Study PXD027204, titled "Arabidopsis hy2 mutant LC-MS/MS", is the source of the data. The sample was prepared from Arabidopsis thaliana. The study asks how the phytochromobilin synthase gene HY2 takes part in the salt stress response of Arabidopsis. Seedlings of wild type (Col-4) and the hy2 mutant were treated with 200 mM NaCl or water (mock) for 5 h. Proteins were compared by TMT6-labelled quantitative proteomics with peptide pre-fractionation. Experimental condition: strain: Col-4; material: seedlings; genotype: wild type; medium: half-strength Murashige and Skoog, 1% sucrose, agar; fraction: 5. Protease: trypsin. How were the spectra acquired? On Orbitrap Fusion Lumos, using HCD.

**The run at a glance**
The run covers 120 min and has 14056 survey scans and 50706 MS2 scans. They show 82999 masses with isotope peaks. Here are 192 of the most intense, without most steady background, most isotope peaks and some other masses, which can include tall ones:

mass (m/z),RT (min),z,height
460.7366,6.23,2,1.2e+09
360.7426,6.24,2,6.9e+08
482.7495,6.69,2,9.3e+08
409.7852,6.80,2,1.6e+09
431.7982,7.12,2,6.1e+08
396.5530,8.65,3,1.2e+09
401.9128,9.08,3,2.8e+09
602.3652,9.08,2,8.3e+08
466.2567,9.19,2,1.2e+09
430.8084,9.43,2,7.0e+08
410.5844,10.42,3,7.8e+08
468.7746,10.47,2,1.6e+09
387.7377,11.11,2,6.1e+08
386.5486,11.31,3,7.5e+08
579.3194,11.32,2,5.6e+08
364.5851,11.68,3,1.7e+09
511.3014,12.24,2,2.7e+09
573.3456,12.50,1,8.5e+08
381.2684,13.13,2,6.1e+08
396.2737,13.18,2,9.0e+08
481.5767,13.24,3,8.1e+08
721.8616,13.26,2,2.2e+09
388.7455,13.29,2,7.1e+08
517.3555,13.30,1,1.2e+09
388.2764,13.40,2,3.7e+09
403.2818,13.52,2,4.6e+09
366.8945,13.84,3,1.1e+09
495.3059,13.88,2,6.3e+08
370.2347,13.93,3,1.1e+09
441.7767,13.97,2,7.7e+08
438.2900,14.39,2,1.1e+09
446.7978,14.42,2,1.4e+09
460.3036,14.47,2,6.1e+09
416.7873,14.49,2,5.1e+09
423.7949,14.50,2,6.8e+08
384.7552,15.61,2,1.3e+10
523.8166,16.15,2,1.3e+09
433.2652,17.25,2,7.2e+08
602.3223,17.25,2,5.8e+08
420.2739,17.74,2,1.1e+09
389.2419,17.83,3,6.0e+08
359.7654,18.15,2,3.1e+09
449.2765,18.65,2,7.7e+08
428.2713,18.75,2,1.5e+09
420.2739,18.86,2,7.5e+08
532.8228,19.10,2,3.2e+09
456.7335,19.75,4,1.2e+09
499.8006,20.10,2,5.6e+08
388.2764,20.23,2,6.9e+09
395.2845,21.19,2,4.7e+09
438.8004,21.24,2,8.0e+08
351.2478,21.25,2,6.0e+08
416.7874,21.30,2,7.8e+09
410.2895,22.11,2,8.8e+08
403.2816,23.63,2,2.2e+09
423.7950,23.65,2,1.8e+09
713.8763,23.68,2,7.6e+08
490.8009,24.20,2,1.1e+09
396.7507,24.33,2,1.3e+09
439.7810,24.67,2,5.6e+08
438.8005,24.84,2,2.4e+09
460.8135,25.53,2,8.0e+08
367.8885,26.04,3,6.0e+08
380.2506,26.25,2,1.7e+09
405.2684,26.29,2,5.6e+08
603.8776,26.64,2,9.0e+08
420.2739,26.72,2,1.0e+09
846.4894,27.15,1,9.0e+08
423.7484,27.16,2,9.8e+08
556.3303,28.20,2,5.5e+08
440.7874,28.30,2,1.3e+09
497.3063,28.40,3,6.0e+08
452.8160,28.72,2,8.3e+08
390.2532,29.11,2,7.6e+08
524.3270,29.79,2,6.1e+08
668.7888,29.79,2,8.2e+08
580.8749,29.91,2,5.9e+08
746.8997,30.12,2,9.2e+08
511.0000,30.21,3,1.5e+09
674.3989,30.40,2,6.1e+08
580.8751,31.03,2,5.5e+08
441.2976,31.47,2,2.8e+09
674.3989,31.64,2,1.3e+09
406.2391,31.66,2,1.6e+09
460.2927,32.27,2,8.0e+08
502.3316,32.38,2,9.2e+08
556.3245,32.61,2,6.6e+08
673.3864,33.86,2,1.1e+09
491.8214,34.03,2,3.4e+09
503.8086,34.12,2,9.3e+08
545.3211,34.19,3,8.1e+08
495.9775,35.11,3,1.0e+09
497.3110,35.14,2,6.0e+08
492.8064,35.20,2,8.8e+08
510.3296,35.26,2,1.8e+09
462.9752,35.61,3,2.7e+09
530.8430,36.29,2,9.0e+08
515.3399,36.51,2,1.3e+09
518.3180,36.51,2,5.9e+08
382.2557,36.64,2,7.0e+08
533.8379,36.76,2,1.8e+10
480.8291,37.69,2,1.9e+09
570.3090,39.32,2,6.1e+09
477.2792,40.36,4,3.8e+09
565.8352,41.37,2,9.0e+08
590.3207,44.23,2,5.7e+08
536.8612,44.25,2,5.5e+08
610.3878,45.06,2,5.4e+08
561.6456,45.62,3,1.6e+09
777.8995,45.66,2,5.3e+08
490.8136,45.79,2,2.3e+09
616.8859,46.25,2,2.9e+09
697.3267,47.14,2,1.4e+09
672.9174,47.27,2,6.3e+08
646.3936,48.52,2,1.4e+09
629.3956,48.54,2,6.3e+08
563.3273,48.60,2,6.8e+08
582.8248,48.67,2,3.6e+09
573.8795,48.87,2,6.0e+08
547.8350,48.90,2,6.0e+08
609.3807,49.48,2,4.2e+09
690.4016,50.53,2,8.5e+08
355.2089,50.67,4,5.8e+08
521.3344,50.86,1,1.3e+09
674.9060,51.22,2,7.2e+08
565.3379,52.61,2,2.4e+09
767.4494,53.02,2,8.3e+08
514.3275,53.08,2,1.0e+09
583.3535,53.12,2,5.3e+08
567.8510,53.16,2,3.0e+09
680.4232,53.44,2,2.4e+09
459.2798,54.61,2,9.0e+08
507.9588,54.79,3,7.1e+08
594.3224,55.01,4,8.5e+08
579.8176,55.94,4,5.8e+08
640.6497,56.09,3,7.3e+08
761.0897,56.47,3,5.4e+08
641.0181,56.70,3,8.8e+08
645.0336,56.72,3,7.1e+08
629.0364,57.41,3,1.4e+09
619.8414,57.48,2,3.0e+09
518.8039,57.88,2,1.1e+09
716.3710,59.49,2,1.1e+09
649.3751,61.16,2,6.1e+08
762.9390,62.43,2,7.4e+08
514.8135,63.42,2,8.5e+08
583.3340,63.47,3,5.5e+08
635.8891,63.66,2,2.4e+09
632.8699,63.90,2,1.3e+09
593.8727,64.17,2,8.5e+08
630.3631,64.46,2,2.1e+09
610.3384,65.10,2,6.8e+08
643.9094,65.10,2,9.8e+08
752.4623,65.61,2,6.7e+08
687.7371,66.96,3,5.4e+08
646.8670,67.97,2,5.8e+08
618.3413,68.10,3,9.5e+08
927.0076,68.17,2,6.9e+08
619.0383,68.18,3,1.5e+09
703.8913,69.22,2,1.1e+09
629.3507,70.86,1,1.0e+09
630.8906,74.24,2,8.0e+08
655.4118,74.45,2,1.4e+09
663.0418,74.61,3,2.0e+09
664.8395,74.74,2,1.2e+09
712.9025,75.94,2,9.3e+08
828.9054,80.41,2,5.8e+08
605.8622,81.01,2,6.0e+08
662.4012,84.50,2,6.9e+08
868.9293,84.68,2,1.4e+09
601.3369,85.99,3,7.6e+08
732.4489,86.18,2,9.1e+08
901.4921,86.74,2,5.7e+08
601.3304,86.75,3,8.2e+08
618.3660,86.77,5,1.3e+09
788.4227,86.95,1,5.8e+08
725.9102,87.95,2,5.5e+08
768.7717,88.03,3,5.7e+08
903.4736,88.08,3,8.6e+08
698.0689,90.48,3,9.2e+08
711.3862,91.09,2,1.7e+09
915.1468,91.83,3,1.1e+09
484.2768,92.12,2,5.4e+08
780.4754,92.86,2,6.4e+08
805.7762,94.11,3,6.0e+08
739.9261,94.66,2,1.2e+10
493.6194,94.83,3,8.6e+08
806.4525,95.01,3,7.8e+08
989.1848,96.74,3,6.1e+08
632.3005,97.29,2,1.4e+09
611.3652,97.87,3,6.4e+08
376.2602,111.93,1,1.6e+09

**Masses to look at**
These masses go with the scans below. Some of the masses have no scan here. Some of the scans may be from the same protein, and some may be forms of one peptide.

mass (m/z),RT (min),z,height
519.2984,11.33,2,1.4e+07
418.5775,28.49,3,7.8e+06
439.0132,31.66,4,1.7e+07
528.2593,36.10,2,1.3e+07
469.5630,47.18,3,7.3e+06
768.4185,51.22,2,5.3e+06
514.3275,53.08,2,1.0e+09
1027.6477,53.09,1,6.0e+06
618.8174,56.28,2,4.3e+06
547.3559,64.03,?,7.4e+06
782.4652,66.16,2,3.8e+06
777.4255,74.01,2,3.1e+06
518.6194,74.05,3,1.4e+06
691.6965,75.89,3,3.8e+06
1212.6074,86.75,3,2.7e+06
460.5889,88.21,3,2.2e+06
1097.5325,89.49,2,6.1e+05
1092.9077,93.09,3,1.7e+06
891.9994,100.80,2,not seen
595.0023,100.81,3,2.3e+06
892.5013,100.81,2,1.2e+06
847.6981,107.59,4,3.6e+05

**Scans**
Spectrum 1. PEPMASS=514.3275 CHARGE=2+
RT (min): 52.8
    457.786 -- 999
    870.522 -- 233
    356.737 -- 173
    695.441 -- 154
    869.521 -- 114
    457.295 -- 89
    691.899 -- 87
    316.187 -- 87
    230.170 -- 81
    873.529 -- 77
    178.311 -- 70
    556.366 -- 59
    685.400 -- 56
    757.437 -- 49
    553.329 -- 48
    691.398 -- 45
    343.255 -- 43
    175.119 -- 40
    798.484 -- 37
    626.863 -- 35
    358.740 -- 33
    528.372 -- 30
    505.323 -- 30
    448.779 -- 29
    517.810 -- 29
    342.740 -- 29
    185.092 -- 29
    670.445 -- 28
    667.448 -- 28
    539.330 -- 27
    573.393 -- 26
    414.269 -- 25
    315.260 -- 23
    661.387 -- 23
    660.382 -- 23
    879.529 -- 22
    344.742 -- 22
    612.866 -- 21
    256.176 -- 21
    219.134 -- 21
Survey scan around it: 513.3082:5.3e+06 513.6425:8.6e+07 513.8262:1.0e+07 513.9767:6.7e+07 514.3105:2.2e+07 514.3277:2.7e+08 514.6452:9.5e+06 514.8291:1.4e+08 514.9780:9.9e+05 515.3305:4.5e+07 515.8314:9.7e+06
Fragment annotation:
b4^2: 356.74
b4-NH3: 695.44
b2: 457.30
y3: 316.19
whole tag: 230.17
b3: 556.37
y6: 685.40
b1: 343.26
a3: 528.37
p-H2O^2: 505.32
b6^2: 448.78
a1: 315.26
b6-NH3: 879.53
y2: 219.13
Proposed peptide: (tmt)-LNVRPSI
Match probability: 98%

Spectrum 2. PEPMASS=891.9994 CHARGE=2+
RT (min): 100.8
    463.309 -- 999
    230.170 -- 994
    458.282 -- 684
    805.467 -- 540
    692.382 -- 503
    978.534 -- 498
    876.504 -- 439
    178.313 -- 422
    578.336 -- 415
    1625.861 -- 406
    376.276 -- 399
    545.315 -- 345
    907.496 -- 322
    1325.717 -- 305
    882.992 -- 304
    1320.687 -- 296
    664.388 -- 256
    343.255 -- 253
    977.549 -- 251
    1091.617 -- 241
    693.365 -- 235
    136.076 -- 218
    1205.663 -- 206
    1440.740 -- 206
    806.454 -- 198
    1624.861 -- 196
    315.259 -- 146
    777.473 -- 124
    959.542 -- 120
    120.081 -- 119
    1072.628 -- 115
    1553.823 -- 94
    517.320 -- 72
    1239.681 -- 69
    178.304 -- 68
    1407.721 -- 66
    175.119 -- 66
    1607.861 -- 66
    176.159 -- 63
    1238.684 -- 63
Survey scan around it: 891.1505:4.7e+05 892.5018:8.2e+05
Fragment annotation:
y2: 463.31
whole tag: 230.17
b2: 458.28
b5: 805.47
b4: 692.38
y7: 978.53
b6: 876.50
y3: 578.34
y1: 376.28
b3: 545.32
y6: 907.50
y10: 1325.72
p-H2O^2: 882.99
b10: 1320.69
a4: 664.39
b1: 343.26
b7: 977.55
y8: 1091.62
y4: 693.37
b9: 1205.66
y11: 1440.74
y5: 806.45
a1: 315.26
a5: 777.47
b7-H2O: 959.54
immonium F: 120.08
b8-H2O: 1072.63
a3: 517.32
y9 isotope: 1239.68
b11: 1407.72
y9: 1238.68
Proposed peptide: (tmt)-LDSFLATIDDSK(tmt)
Match probability: 99%

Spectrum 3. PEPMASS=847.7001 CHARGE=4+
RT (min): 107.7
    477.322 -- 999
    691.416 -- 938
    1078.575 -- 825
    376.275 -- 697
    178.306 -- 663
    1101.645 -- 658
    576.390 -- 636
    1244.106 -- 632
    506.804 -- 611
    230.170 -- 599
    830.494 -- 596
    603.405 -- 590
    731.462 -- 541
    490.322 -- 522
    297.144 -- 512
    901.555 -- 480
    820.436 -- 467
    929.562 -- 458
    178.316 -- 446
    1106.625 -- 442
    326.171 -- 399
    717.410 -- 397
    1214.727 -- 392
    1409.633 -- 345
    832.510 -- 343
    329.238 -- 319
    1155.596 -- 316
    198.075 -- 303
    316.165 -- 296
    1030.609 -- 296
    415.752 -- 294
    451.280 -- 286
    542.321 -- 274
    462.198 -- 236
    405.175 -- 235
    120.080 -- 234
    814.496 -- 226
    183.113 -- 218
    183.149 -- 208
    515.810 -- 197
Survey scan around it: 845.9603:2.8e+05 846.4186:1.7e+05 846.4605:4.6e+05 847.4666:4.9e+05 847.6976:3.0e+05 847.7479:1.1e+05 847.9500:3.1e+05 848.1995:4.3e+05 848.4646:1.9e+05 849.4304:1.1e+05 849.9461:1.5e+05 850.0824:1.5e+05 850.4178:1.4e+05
Fragment annotation:
y2: 477.32
y4: 691.42
b7: 1078.58
y1: 376.28
y3: 576.39
b17^2: 1244.11
whole tag: 230.17
b3: 603.41
b4: 731.46
b2: 490.32
y6: 901.56
internal DPL: 326.17
b5: 832.51
y16^2: 1155.60
y6^2: 451.28
immonium F: 120.08
b5-H2O: 814.50
Proposed peptide: (tmt)-LFIQTMDPADEDK(tmt)FDFDPLDVTK(tmt)
Match probability: 90%

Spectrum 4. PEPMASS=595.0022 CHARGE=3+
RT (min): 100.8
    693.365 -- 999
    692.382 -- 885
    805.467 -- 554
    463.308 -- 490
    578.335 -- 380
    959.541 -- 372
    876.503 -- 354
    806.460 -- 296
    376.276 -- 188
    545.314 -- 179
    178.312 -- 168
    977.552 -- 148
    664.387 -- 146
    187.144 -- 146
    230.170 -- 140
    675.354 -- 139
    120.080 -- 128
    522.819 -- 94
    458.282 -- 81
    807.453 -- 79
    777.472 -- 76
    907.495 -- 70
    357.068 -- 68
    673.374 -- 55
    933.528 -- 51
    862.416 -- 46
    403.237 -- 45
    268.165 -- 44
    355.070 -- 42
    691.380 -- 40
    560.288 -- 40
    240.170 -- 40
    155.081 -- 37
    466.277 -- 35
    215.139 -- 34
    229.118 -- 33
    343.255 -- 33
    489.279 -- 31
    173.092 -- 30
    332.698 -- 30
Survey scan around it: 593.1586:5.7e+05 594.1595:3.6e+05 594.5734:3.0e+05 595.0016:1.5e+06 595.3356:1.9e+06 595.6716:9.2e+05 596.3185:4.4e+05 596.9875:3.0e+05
Same neutral mass as scan 2, in a different charge state and at about the same time. Shared peaks include scan 2's b5, b6, b7, y1, y2, y3, y4 and y6.
Fragment annotation:
y4: 693.37
b4: 692.38
b5: 805.47
y2: 463.31
y3: 578.34
b7-H2O: 959.54
b6: 876.50
y1: 376.28
b3: 545.31
b7: 977.55
a4: 664.39
internal TI-CO: 187.14
whole tag: 230.17
y4-H2O: 675.35
immonium F: 120.08
b2: 458.28
a5: 777.47
y6: 907.50
internal AT-H2O: 155.08
internal TI: 215.14
internal ID: 229.12
b1: 343.26
internal AT: 173.09
Proposed peptide: (tmt)-LDSFLATIDDSK(tmt)
Match probability: 99%

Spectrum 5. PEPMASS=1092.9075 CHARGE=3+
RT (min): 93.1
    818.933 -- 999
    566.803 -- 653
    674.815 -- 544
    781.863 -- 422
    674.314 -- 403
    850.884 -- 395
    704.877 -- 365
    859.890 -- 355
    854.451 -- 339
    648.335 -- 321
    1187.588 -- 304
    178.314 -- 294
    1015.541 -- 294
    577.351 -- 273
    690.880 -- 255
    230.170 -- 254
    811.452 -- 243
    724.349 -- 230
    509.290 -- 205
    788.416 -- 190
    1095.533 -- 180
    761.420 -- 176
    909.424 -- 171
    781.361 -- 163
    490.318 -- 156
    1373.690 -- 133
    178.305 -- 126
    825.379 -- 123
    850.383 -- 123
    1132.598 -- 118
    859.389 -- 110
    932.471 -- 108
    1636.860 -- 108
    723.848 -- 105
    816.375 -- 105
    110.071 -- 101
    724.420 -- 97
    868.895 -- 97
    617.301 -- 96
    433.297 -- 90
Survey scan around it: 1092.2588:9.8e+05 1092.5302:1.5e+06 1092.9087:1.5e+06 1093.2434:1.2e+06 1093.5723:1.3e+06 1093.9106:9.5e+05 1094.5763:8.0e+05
Fragment annotation:
b10^2: 818.93
b6^2: 566.80
b8^2: 704.88
b11^2: 854.45
b7^2: 648.34
y10: 1187.59
y8: 1015.54
y4: 577.35
whole tag: 230.17
y6: 811.45
b5^2: 509.29
b9^2: 761.42
y3: 490.32
y12: 1373.69
b6: 1132.60
b10: 1636.86
y5: 724.42
y2: 433.30
Proposed peptide: (tmt)-SNNK(tmt)DDYLIDAPVSVGDGFSFSGGK(tmt)
Match probability: 99%

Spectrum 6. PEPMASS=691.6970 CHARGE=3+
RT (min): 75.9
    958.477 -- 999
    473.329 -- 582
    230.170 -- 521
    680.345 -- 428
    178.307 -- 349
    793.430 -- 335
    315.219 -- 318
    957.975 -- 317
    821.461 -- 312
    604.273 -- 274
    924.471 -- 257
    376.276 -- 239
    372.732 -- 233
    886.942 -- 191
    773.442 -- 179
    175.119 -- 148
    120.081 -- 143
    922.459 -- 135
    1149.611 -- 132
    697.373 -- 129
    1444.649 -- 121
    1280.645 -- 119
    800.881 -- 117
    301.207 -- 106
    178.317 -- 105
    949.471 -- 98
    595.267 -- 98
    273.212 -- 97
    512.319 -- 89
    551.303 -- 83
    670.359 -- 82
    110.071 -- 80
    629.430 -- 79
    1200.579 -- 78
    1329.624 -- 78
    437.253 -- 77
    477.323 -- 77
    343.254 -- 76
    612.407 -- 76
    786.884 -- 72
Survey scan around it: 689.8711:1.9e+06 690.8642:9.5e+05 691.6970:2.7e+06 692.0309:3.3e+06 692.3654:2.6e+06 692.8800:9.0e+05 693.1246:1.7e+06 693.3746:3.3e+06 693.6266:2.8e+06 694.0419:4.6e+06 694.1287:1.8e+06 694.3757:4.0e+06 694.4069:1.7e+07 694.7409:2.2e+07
Fragment annotation:
y2: 473.33
whole tag: 230.17
b4: 680.35
b5: 793.43
y3^2: 315.22
b6: 924.47
y1: 376.28
y4^2: 372.73
y12^2: 886.94
immonium F: 120.08
y7: 1149.61
y9^2: 697.37
b10: 1444.65
y8: 1280.65
b11^2: 800.88
b1: 301.21
a1: 273.21
b3: 551.30
y3: 629.43
b8: 1200.58
b9: 1329.62
y5^2: 437.25
y3-NH3: 612.41
Proposed peptide: (tmt)-ASYELMFEEDRPK(tmt)
Match probability: 99%

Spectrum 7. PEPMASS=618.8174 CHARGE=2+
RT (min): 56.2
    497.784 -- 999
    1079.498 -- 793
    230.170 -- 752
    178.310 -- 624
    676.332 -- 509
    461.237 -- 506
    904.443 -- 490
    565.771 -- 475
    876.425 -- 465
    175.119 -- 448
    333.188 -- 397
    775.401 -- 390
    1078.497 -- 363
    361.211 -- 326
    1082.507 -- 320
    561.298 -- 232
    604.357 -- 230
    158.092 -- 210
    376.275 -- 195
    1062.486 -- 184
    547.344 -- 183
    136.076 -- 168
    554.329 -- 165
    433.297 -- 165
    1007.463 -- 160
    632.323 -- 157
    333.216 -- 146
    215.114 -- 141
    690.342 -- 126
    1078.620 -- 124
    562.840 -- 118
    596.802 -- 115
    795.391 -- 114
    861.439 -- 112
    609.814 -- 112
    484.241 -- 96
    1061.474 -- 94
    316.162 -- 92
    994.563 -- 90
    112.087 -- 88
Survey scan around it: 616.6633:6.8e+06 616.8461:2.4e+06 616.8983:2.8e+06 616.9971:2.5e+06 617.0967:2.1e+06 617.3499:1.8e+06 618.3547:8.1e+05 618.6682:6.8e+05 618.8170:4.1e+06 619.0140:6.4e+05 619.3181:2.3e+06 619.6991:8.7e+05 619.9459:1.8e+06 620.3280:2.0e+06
Fragment annotation:
whole tag: 230.17
b3: 676.33
b5: 904.44
y7: 876.43
y1: 175.12
y3: 333.19
b4: 775.40
b1: 361.21
y5: 561.30
y1-NH3: 158.09
a1: 333.22
y2-NH3: 215.11
y6: 690.34
p-H2O^2: 609.81
y3-NH3: 316.16
immonium R-NH3: 112.09
Proposed peptide: (tmt)-MWEVETGR
Match probability: 99%

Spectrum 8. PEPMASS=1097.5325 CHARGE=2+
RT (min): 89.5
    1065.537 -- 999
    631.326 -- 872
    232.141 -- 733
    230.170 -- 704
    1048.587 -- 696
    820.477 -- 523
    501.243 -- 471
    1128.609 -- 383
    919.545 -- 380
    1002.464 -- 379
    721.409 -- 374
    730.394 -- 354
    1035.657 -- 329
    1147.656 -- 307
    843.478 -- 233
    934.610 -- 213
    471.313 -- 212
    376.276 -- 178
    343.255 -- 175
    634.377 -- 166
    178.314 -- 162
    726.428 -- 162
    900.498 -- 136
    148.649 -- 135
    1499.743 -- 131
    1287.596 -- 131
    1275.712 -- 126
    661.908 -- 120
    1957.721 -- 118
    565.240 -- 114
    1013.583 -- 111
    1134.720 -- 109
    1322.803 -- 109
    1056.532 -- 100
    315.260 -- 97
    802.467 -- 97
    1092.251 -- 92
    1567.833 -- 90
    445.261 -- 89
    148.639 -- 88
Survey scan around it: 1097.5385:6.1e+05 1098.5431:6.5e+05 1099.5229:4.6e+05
Fragment annotation:
p-CH4SO^2: 1065.54
b5: 631.33
y2: 232.14
whole tag: 230.17
y5-CH4SO: 501.24
b10: 1128.61
y9-CH4SO: 1002.46
b6: 730.39
b7: 843.48
b8: 900.50
y14-CH4SO: 1499.74
y12-CH4SO: 1287.60
y5: 565.24
b9: 1013.58
b3: 445.26
Proposed peptide: (tmt)-GTGADVIGLDWTVDM(ox)ADGR
Match probability: 90%
Likely interfering peptide: (tmt)-LQYSVVEVQSFSEDESTVTSNK(tmt)K(tmt), charge 3, m/z 1097.92; its peaks: y1 376.28, b2 471.31, b3 634.38, b4 721.41, b5 820.48, b6 919.55, y4 934.61, y5 1035.66, b7 1048.59, y6 1134.72, b8 1147.66, b9 1275.71, y8 1322.80

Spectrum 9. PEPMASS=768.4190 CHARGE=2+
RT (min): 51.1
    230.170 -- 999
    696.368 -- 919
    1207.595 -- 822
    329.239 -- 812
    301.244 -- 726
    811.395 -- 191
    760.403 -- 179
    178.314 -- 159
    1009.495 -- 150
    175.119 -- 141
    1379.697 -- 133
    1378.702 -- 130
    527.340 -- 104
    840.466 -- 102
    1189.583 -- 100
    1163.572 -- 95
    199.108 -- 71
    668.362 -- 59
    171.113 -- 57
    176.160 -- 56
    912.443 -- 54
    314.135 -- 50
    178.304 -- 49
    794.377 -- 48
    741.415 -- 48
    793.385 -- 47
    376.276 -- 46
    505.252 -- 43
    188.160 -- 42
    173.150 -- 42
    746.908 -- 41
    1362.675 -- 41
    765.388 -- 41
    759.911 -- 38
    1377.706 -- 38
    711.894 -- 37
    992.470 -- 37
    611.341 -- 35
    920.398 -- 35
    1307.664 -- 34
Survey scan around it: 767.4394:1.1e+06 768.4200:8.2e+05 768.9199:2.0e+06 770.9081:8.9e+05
Fragment annotation:
whole tag: 230.17
y6: 696.37
y11: 1207.60
b1: 329.24
a1: 301.24
y7: 811.40
y9: 1009.50
y1: 175.12
b3: 527.34
b6: 840.47
y11-H2O: 1189.58
internal PT: 199.11
internal GI: 171.11
y8: 912.44
internal PTN(deam): 314.14
y7-H2O: 793.39
y9^2: 505.25
p-NH3^2: 759.91
y9-NH3: 992.47
Proposed peptide: (tmt)-VPTPTN(deam)SYTGIR
Match probability: 99%

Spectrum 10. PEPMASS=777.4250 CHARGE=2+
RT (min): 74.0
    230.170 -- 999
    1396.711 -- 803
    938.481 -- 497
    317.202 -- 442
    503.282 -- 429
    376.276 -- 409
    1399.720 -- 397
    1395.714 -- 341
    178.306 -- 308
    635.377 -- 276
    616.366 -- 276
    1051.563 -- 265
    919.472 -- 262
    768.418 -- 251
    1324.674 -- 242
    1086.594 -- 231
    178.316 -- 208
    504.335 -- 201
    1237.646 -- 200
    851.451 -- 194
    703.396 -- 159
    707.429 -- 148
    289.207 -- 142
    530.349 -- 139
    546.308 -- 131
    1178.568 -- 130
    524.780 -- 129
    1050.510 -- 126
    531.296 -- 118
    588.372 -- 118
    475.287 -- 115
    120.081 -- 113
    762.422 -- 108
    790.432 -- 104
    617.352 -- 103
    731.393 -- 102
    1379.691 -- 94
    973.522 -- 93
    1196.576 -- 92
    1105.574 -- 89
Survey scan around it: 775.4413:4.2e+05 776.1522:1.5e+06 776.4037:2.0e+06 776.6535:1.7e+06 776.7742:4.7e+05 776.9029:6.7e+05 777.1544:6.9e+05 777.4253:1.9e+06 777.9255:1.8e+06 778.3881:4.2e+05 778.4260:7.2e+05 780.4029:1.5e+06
Fragment annotation:
whole tag: 230.17
y6: 938.48
b1: 317.20
b2: 503.28
y1: 376.28
y3: 635.38
b3: 616.37
y7: 1051.56
b6: 919.47
p-H2O^2: 768.42
y2: 504.34
y8: 1237.65
y5: 851.45
b4: 703.40
a1: 289.21
b8: 1178.57
b7: 1050.51
a3: 588.37
a2: 475.29
b5: 790.43
Proposed peptide: (tmt)-SWLSSEMQK(tmt)
Match probability: 99%

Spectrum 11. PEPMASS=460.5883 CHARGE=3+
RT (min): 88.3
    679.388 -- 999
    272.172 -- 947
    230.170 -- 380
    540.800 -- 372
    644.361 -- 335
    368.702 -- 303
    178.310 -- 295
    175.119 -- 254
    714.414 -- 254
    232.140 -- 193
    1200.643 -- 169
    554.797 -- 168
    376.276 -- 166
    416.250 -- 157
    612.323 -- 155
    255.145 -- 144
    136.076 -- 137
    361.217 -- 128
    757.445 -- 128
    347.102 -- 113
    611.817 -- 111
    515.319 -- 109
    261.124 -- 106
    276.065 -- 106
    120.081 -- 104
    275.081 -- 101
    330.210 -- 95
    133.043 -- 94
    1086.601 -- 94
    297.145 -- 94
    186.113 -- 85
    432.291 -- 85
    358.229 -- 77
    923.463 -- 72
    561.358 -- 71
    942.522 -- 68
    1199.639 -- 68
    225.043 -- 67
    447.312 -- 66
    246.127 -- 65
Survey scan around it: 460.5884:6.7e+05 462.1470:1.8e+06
Fragment annotation:
y2: 272.17
whole tag: 230.17
b3: 644.36
y6^2: 368.70
y1: 175.12
b1: 416.25
y2-NH3: 255.15
b4: 757.45
b2: 515.32
Proposed peptide: (tmt)-WVEILSEPR plus a sodium ion in place of a proton (+21.982 Da), site not determined
Match probability: 90%

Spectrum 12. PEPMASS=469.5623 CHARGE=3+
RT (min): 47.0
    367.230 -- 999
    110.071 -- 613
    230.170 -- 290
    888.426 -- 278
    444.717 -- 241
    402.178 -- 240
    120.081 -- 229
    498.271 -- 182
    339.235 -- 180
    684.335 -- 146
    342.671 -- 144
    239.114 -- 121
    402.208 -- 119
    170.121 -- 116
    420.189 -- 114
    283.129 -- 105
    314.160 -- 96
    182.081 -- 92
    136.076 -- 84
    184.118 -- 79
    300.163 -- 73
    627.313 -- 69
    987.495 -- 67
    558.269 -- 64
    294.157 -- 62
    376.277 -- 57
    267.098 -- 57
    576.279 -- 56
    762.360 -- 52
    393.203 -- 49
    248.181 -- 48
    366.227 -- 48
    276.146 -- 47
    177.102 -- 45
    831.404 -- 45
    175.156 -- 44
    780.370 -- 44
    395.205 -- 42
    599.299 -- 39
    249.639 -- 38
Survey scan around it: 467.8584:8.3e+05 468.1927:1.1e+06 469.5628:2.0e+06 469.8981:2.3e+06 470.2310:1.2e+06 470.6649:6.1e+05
Fragment annotation:
b1: 367.23
immonium H: 110.07
whole tag: 230.17
b6: 888.43
b6^2: 444.72
y3-H2O: 402.18
immonium F: 120.08
b2: 498.27
a1: 339.24
b4: 684.34
b4^2: 342.67
internal HT: 239.11
y3: 420.19
y2: 283.13
b3^2: 314.16
y1: 182.08
immonium Y: 136.08
b1^2: 184.12
b3: 627.31
b7: 987.50
y5-H2O: 558.27
internal GVH: 294.16
y5: 576.28
y7-H2O: 762.36
b5: 831.40
y7: 780.37
internal GVHT: 395.21
b2^2: 249.64
Proposed peptide: (tmt)-HMEGFGVHTY
Match probability: 99%

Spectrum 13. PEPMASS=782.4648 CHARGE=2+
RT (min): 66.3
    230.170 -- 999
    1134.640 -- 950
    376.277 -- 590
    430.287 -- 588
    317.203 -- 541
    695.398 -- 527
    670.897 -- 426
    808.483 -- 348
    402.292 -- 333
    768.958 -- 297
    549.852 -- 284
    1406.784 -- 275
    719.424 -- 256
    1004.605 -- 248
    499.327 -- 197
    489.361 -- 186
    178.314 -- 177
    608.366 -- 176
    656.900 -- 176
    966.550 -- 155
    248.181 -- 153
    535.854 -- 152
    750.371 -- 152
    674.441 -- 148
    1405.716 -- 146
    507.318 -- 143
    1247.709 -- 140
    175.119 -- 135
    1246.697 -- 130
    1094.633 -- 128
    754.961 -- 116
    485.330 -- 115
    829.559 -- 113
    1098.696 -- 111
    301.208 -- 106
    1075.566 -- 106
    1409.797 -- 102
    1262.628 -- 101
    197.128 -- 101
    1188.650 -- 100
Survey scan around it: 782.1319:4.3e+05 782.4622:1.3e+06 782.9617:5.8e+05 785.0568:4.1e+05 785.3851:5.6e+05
Fragment annotation:
whole tag: 230.17
y8: 1134.64
y1: 376.28
b2: 430.29
b1: 317.20
a2: 402.29
y2: 489.36
y6: 966.55
y4: 674.44
b8: 1075.57
b9: 1188.65
Proposed peptide: (tmt)-SIPAYENALK(tmt)
Match probability: 99%

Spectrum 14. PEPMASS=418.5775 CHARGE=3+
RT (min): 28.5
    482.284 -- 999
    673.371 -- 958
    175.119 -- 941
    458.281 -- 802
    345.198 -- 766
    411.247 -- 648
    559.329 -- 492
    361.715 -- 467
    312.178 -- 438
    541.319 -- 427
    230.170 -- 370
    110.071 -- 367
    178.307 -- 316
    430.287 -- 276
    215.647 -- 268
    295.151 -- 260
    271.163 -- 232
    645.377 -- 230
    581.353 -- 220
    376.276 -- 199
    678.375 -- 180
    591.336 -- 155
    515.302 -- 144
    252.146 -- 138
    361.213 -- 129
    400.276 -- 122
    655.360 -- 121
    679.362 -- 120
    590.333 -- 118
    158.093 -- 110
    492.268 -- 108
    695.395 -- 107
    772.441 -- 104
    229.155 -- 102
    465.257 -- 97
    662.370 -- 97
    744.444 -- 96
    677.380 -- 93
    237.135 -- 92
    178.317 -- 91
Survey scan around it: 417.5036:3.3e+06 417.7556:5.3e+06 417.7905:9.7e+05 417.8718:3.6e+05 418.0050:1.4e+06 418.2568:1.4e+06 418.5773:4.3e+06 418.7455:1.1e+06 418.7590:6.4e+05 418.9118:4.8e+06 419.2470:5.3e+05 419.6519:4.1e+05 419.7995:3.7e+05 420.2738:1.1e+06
Fragment annotation:
y4: 482.28
b4: 673.37
y1: 175.12
b2: 458.28
b1: 345.20
y3: 411.25
b3: 559.33
y2: 312.18
b3-H2O: 541.32
whole tag: 230.17
immonium H: 110.07
a2: 430.29
y2-NH3: 295.15
a4: 645.38
y5: 581.35
y6-NH3: 678.38
b4-H2O: 655.36
y1-NH3: 158.09
y6: 695.40
b5: 772.44
y4-NH3: 465.26
a5: 744.44
internal VH: 237.14
Proposed peptide: (tmt)-DITNVAVHR
Match probability: 99%

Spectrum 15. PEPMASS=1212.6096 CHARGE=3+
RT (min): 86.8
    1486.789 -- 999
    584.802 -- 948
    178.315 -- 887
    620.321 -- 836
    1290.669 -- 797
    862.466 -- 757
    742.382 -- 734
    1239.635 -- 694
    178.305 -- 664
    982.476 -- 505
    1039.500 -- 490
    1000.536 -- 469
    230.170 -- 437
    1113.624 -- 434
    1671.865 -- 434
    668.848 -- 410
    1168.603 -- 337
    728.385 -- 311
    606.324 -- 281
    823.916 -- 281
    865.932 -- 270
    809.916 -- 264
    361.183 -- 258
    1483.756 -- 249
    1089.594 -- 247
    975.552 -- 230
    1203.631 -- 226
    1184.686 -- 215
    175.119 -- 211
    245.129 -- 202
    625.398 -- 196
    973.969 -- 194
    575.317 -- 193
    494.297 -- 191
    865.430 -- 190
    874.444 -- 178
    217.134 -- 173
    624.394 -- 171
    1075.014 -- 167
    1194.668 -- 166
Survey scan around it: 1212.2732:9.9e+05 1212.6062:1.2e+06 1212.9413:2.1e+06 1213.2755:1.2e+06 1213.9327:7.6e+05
Fragment annotation:
y14: 1486.79
b8^2: 584.80
b9^2: 620.32
y12: 1290.67
y8: 862.47
b11^2: 742.38
b9: 1239.64
b15^2: 982.48
b17^2: 1039.50
whole tag: 230.17
y17: 1671.87
b10^2: 668.85
b8: 1168.60
b12^2: 823.92
b13-NH3^2: 865.93
y3: 361.18
b11: 1483.76
y10: 1089.59
y9: 975.55
y11: 1203.63
y1: 175.12
internal PF: 245.13
b15-NH3^2: 973.97
y5: 575.32
b13-H2O^2: 865.43
b13^2: 874.44
internal PF-CO: 217.13
b18^2: 1075.01
Proposed peptide: (tmt)-YRPSSAYNAPFYTTN(deam)GGAPVSNNISSLTIGER at M+1
Match probability: 90%

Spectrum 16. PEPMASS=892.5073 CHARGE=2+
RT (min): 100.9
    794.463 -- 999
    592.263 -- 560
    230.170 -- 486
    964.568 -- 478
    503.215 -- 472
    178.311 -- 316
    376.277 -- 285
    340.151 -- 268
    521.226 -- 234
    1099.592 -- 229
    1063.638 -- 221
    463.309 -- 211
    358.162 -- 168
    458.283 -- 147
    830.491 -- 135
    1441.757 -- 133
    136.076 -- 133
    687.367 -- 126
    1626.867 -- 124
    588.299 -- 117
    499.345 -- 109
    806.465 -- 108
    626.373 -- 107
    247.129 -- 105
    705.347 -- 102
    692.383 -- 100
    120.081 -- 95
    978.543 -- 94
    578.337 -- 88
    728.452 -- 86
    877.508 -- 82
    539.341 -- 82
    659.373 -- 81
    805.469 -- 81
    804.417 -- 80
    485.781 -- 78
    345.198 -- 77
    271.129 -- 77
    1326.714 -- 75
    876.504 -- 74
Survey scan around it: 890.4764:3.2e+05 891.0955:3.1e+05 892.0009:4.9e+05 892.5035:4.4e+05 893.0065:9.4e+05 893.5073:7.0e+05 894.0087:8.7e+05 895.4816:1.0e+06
Fragment annotation:
whole tag: 230.17
y1: 376.28
y2: 463.31
b2: 458.28
b5 isotope: 806.47
b4: 692.38
immonium F: 120.08
y7: 978.54
y3: 578.34
b6 isotope: 877.51
b5: 805.47
b6: 876.50
Proposed peptide: (tmt)-LDSFLATIDDSK(tmt) at M+1
Match probability: 90%

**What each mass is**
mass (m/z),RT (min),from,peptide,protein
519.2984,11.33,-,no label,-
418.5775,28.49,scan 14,(tmt)-DITNVAVHR,BOP1
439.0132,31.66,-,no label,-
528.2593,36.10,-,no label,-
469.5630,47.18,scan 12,(tmt)-HMEGFGVHTY,CAT3
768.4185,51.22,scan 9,(tmt)-VPTPTN(deam)SYTGIR,CAT3
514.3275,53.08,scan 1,(tmt)-LNVRPSI,CAT3 (or a close relative)
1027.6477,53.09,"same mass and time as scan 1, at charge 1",(tmt)-LNVRPSI,CAT3 (or a close relative)
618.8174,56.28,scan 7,(tmt)-MWEVETGR,BOP1
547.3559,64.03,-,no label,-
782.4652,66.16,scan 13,(tmt)-SIPAYENALK(tmt),BOP1
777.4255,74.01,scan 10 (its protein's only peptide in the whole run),(tmt)-SWLSSEMQK(tmt),BGLU46 (rests on one peptide)
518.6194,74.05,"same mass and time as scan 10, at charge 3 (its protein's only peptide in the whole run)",(tmt)-SWLSSEMQK(tmt),BGLU46 (rests on one peptide)
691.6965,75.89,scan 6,(tmt)-ASYELMFEEDRPK(tmt),BOP1
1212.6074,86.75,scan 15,(tmt)-YRPSSAYNAPFYTTN(deam)GGAPVSNNISSLTIGER at M+1,CAT3
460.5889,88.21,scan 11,(tmt)-WVEILSEPR + a sodium ion in place of a proton (+21.982 Da) (site open),CAT3
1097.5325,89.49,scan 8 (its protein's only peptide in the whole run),(tmt)-GTGADVIGLDWTVDM(ox)ADGR,HEME1 (rests on one peptide)
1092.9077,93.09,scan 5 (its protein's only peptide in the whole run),(tmt)-SNNK(tmt)DDYLIDAPVSVGDGFSFSGGK(tmt),AB hydrolase-1 domain-containing protein (A0A178UU19) (rests on one peptide)
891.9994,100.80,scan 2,(tmt)-LDSFLATIDDSK(tmt),BOP1
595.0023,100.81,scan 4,(tmt)-LDSFLATIDDSK(tmt),BOP1
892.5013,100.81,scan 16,(tmt)-LDSFLATIDDSK(tmt) at M+1,BOP1
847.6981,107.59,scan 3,(tmt)-LFIQTMDPADEDK(tmt)FDFDPLDVTK(tmt),CAT3

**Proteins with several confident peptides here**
- Scans 1, 3, 9, 11, 12 and 15: 6 peptides of Catalase-3 (CAT3, Q42547). These scans cover residues 6-37, 201-210, 269-291, 406-417, 450-458 and 486-492 of its 492 residues. 1 of the peptides could also come from a close relative.
- Scans 2, 4, 6, 7, 13, 14 and 16: 5 peptides of Ribosome biogenesis protein BOP1 homolog (BOP1, F4IH25). These scans cover residues 181-192, 339-351, 362-371, 449-456 and 673-681 of its 753 residues.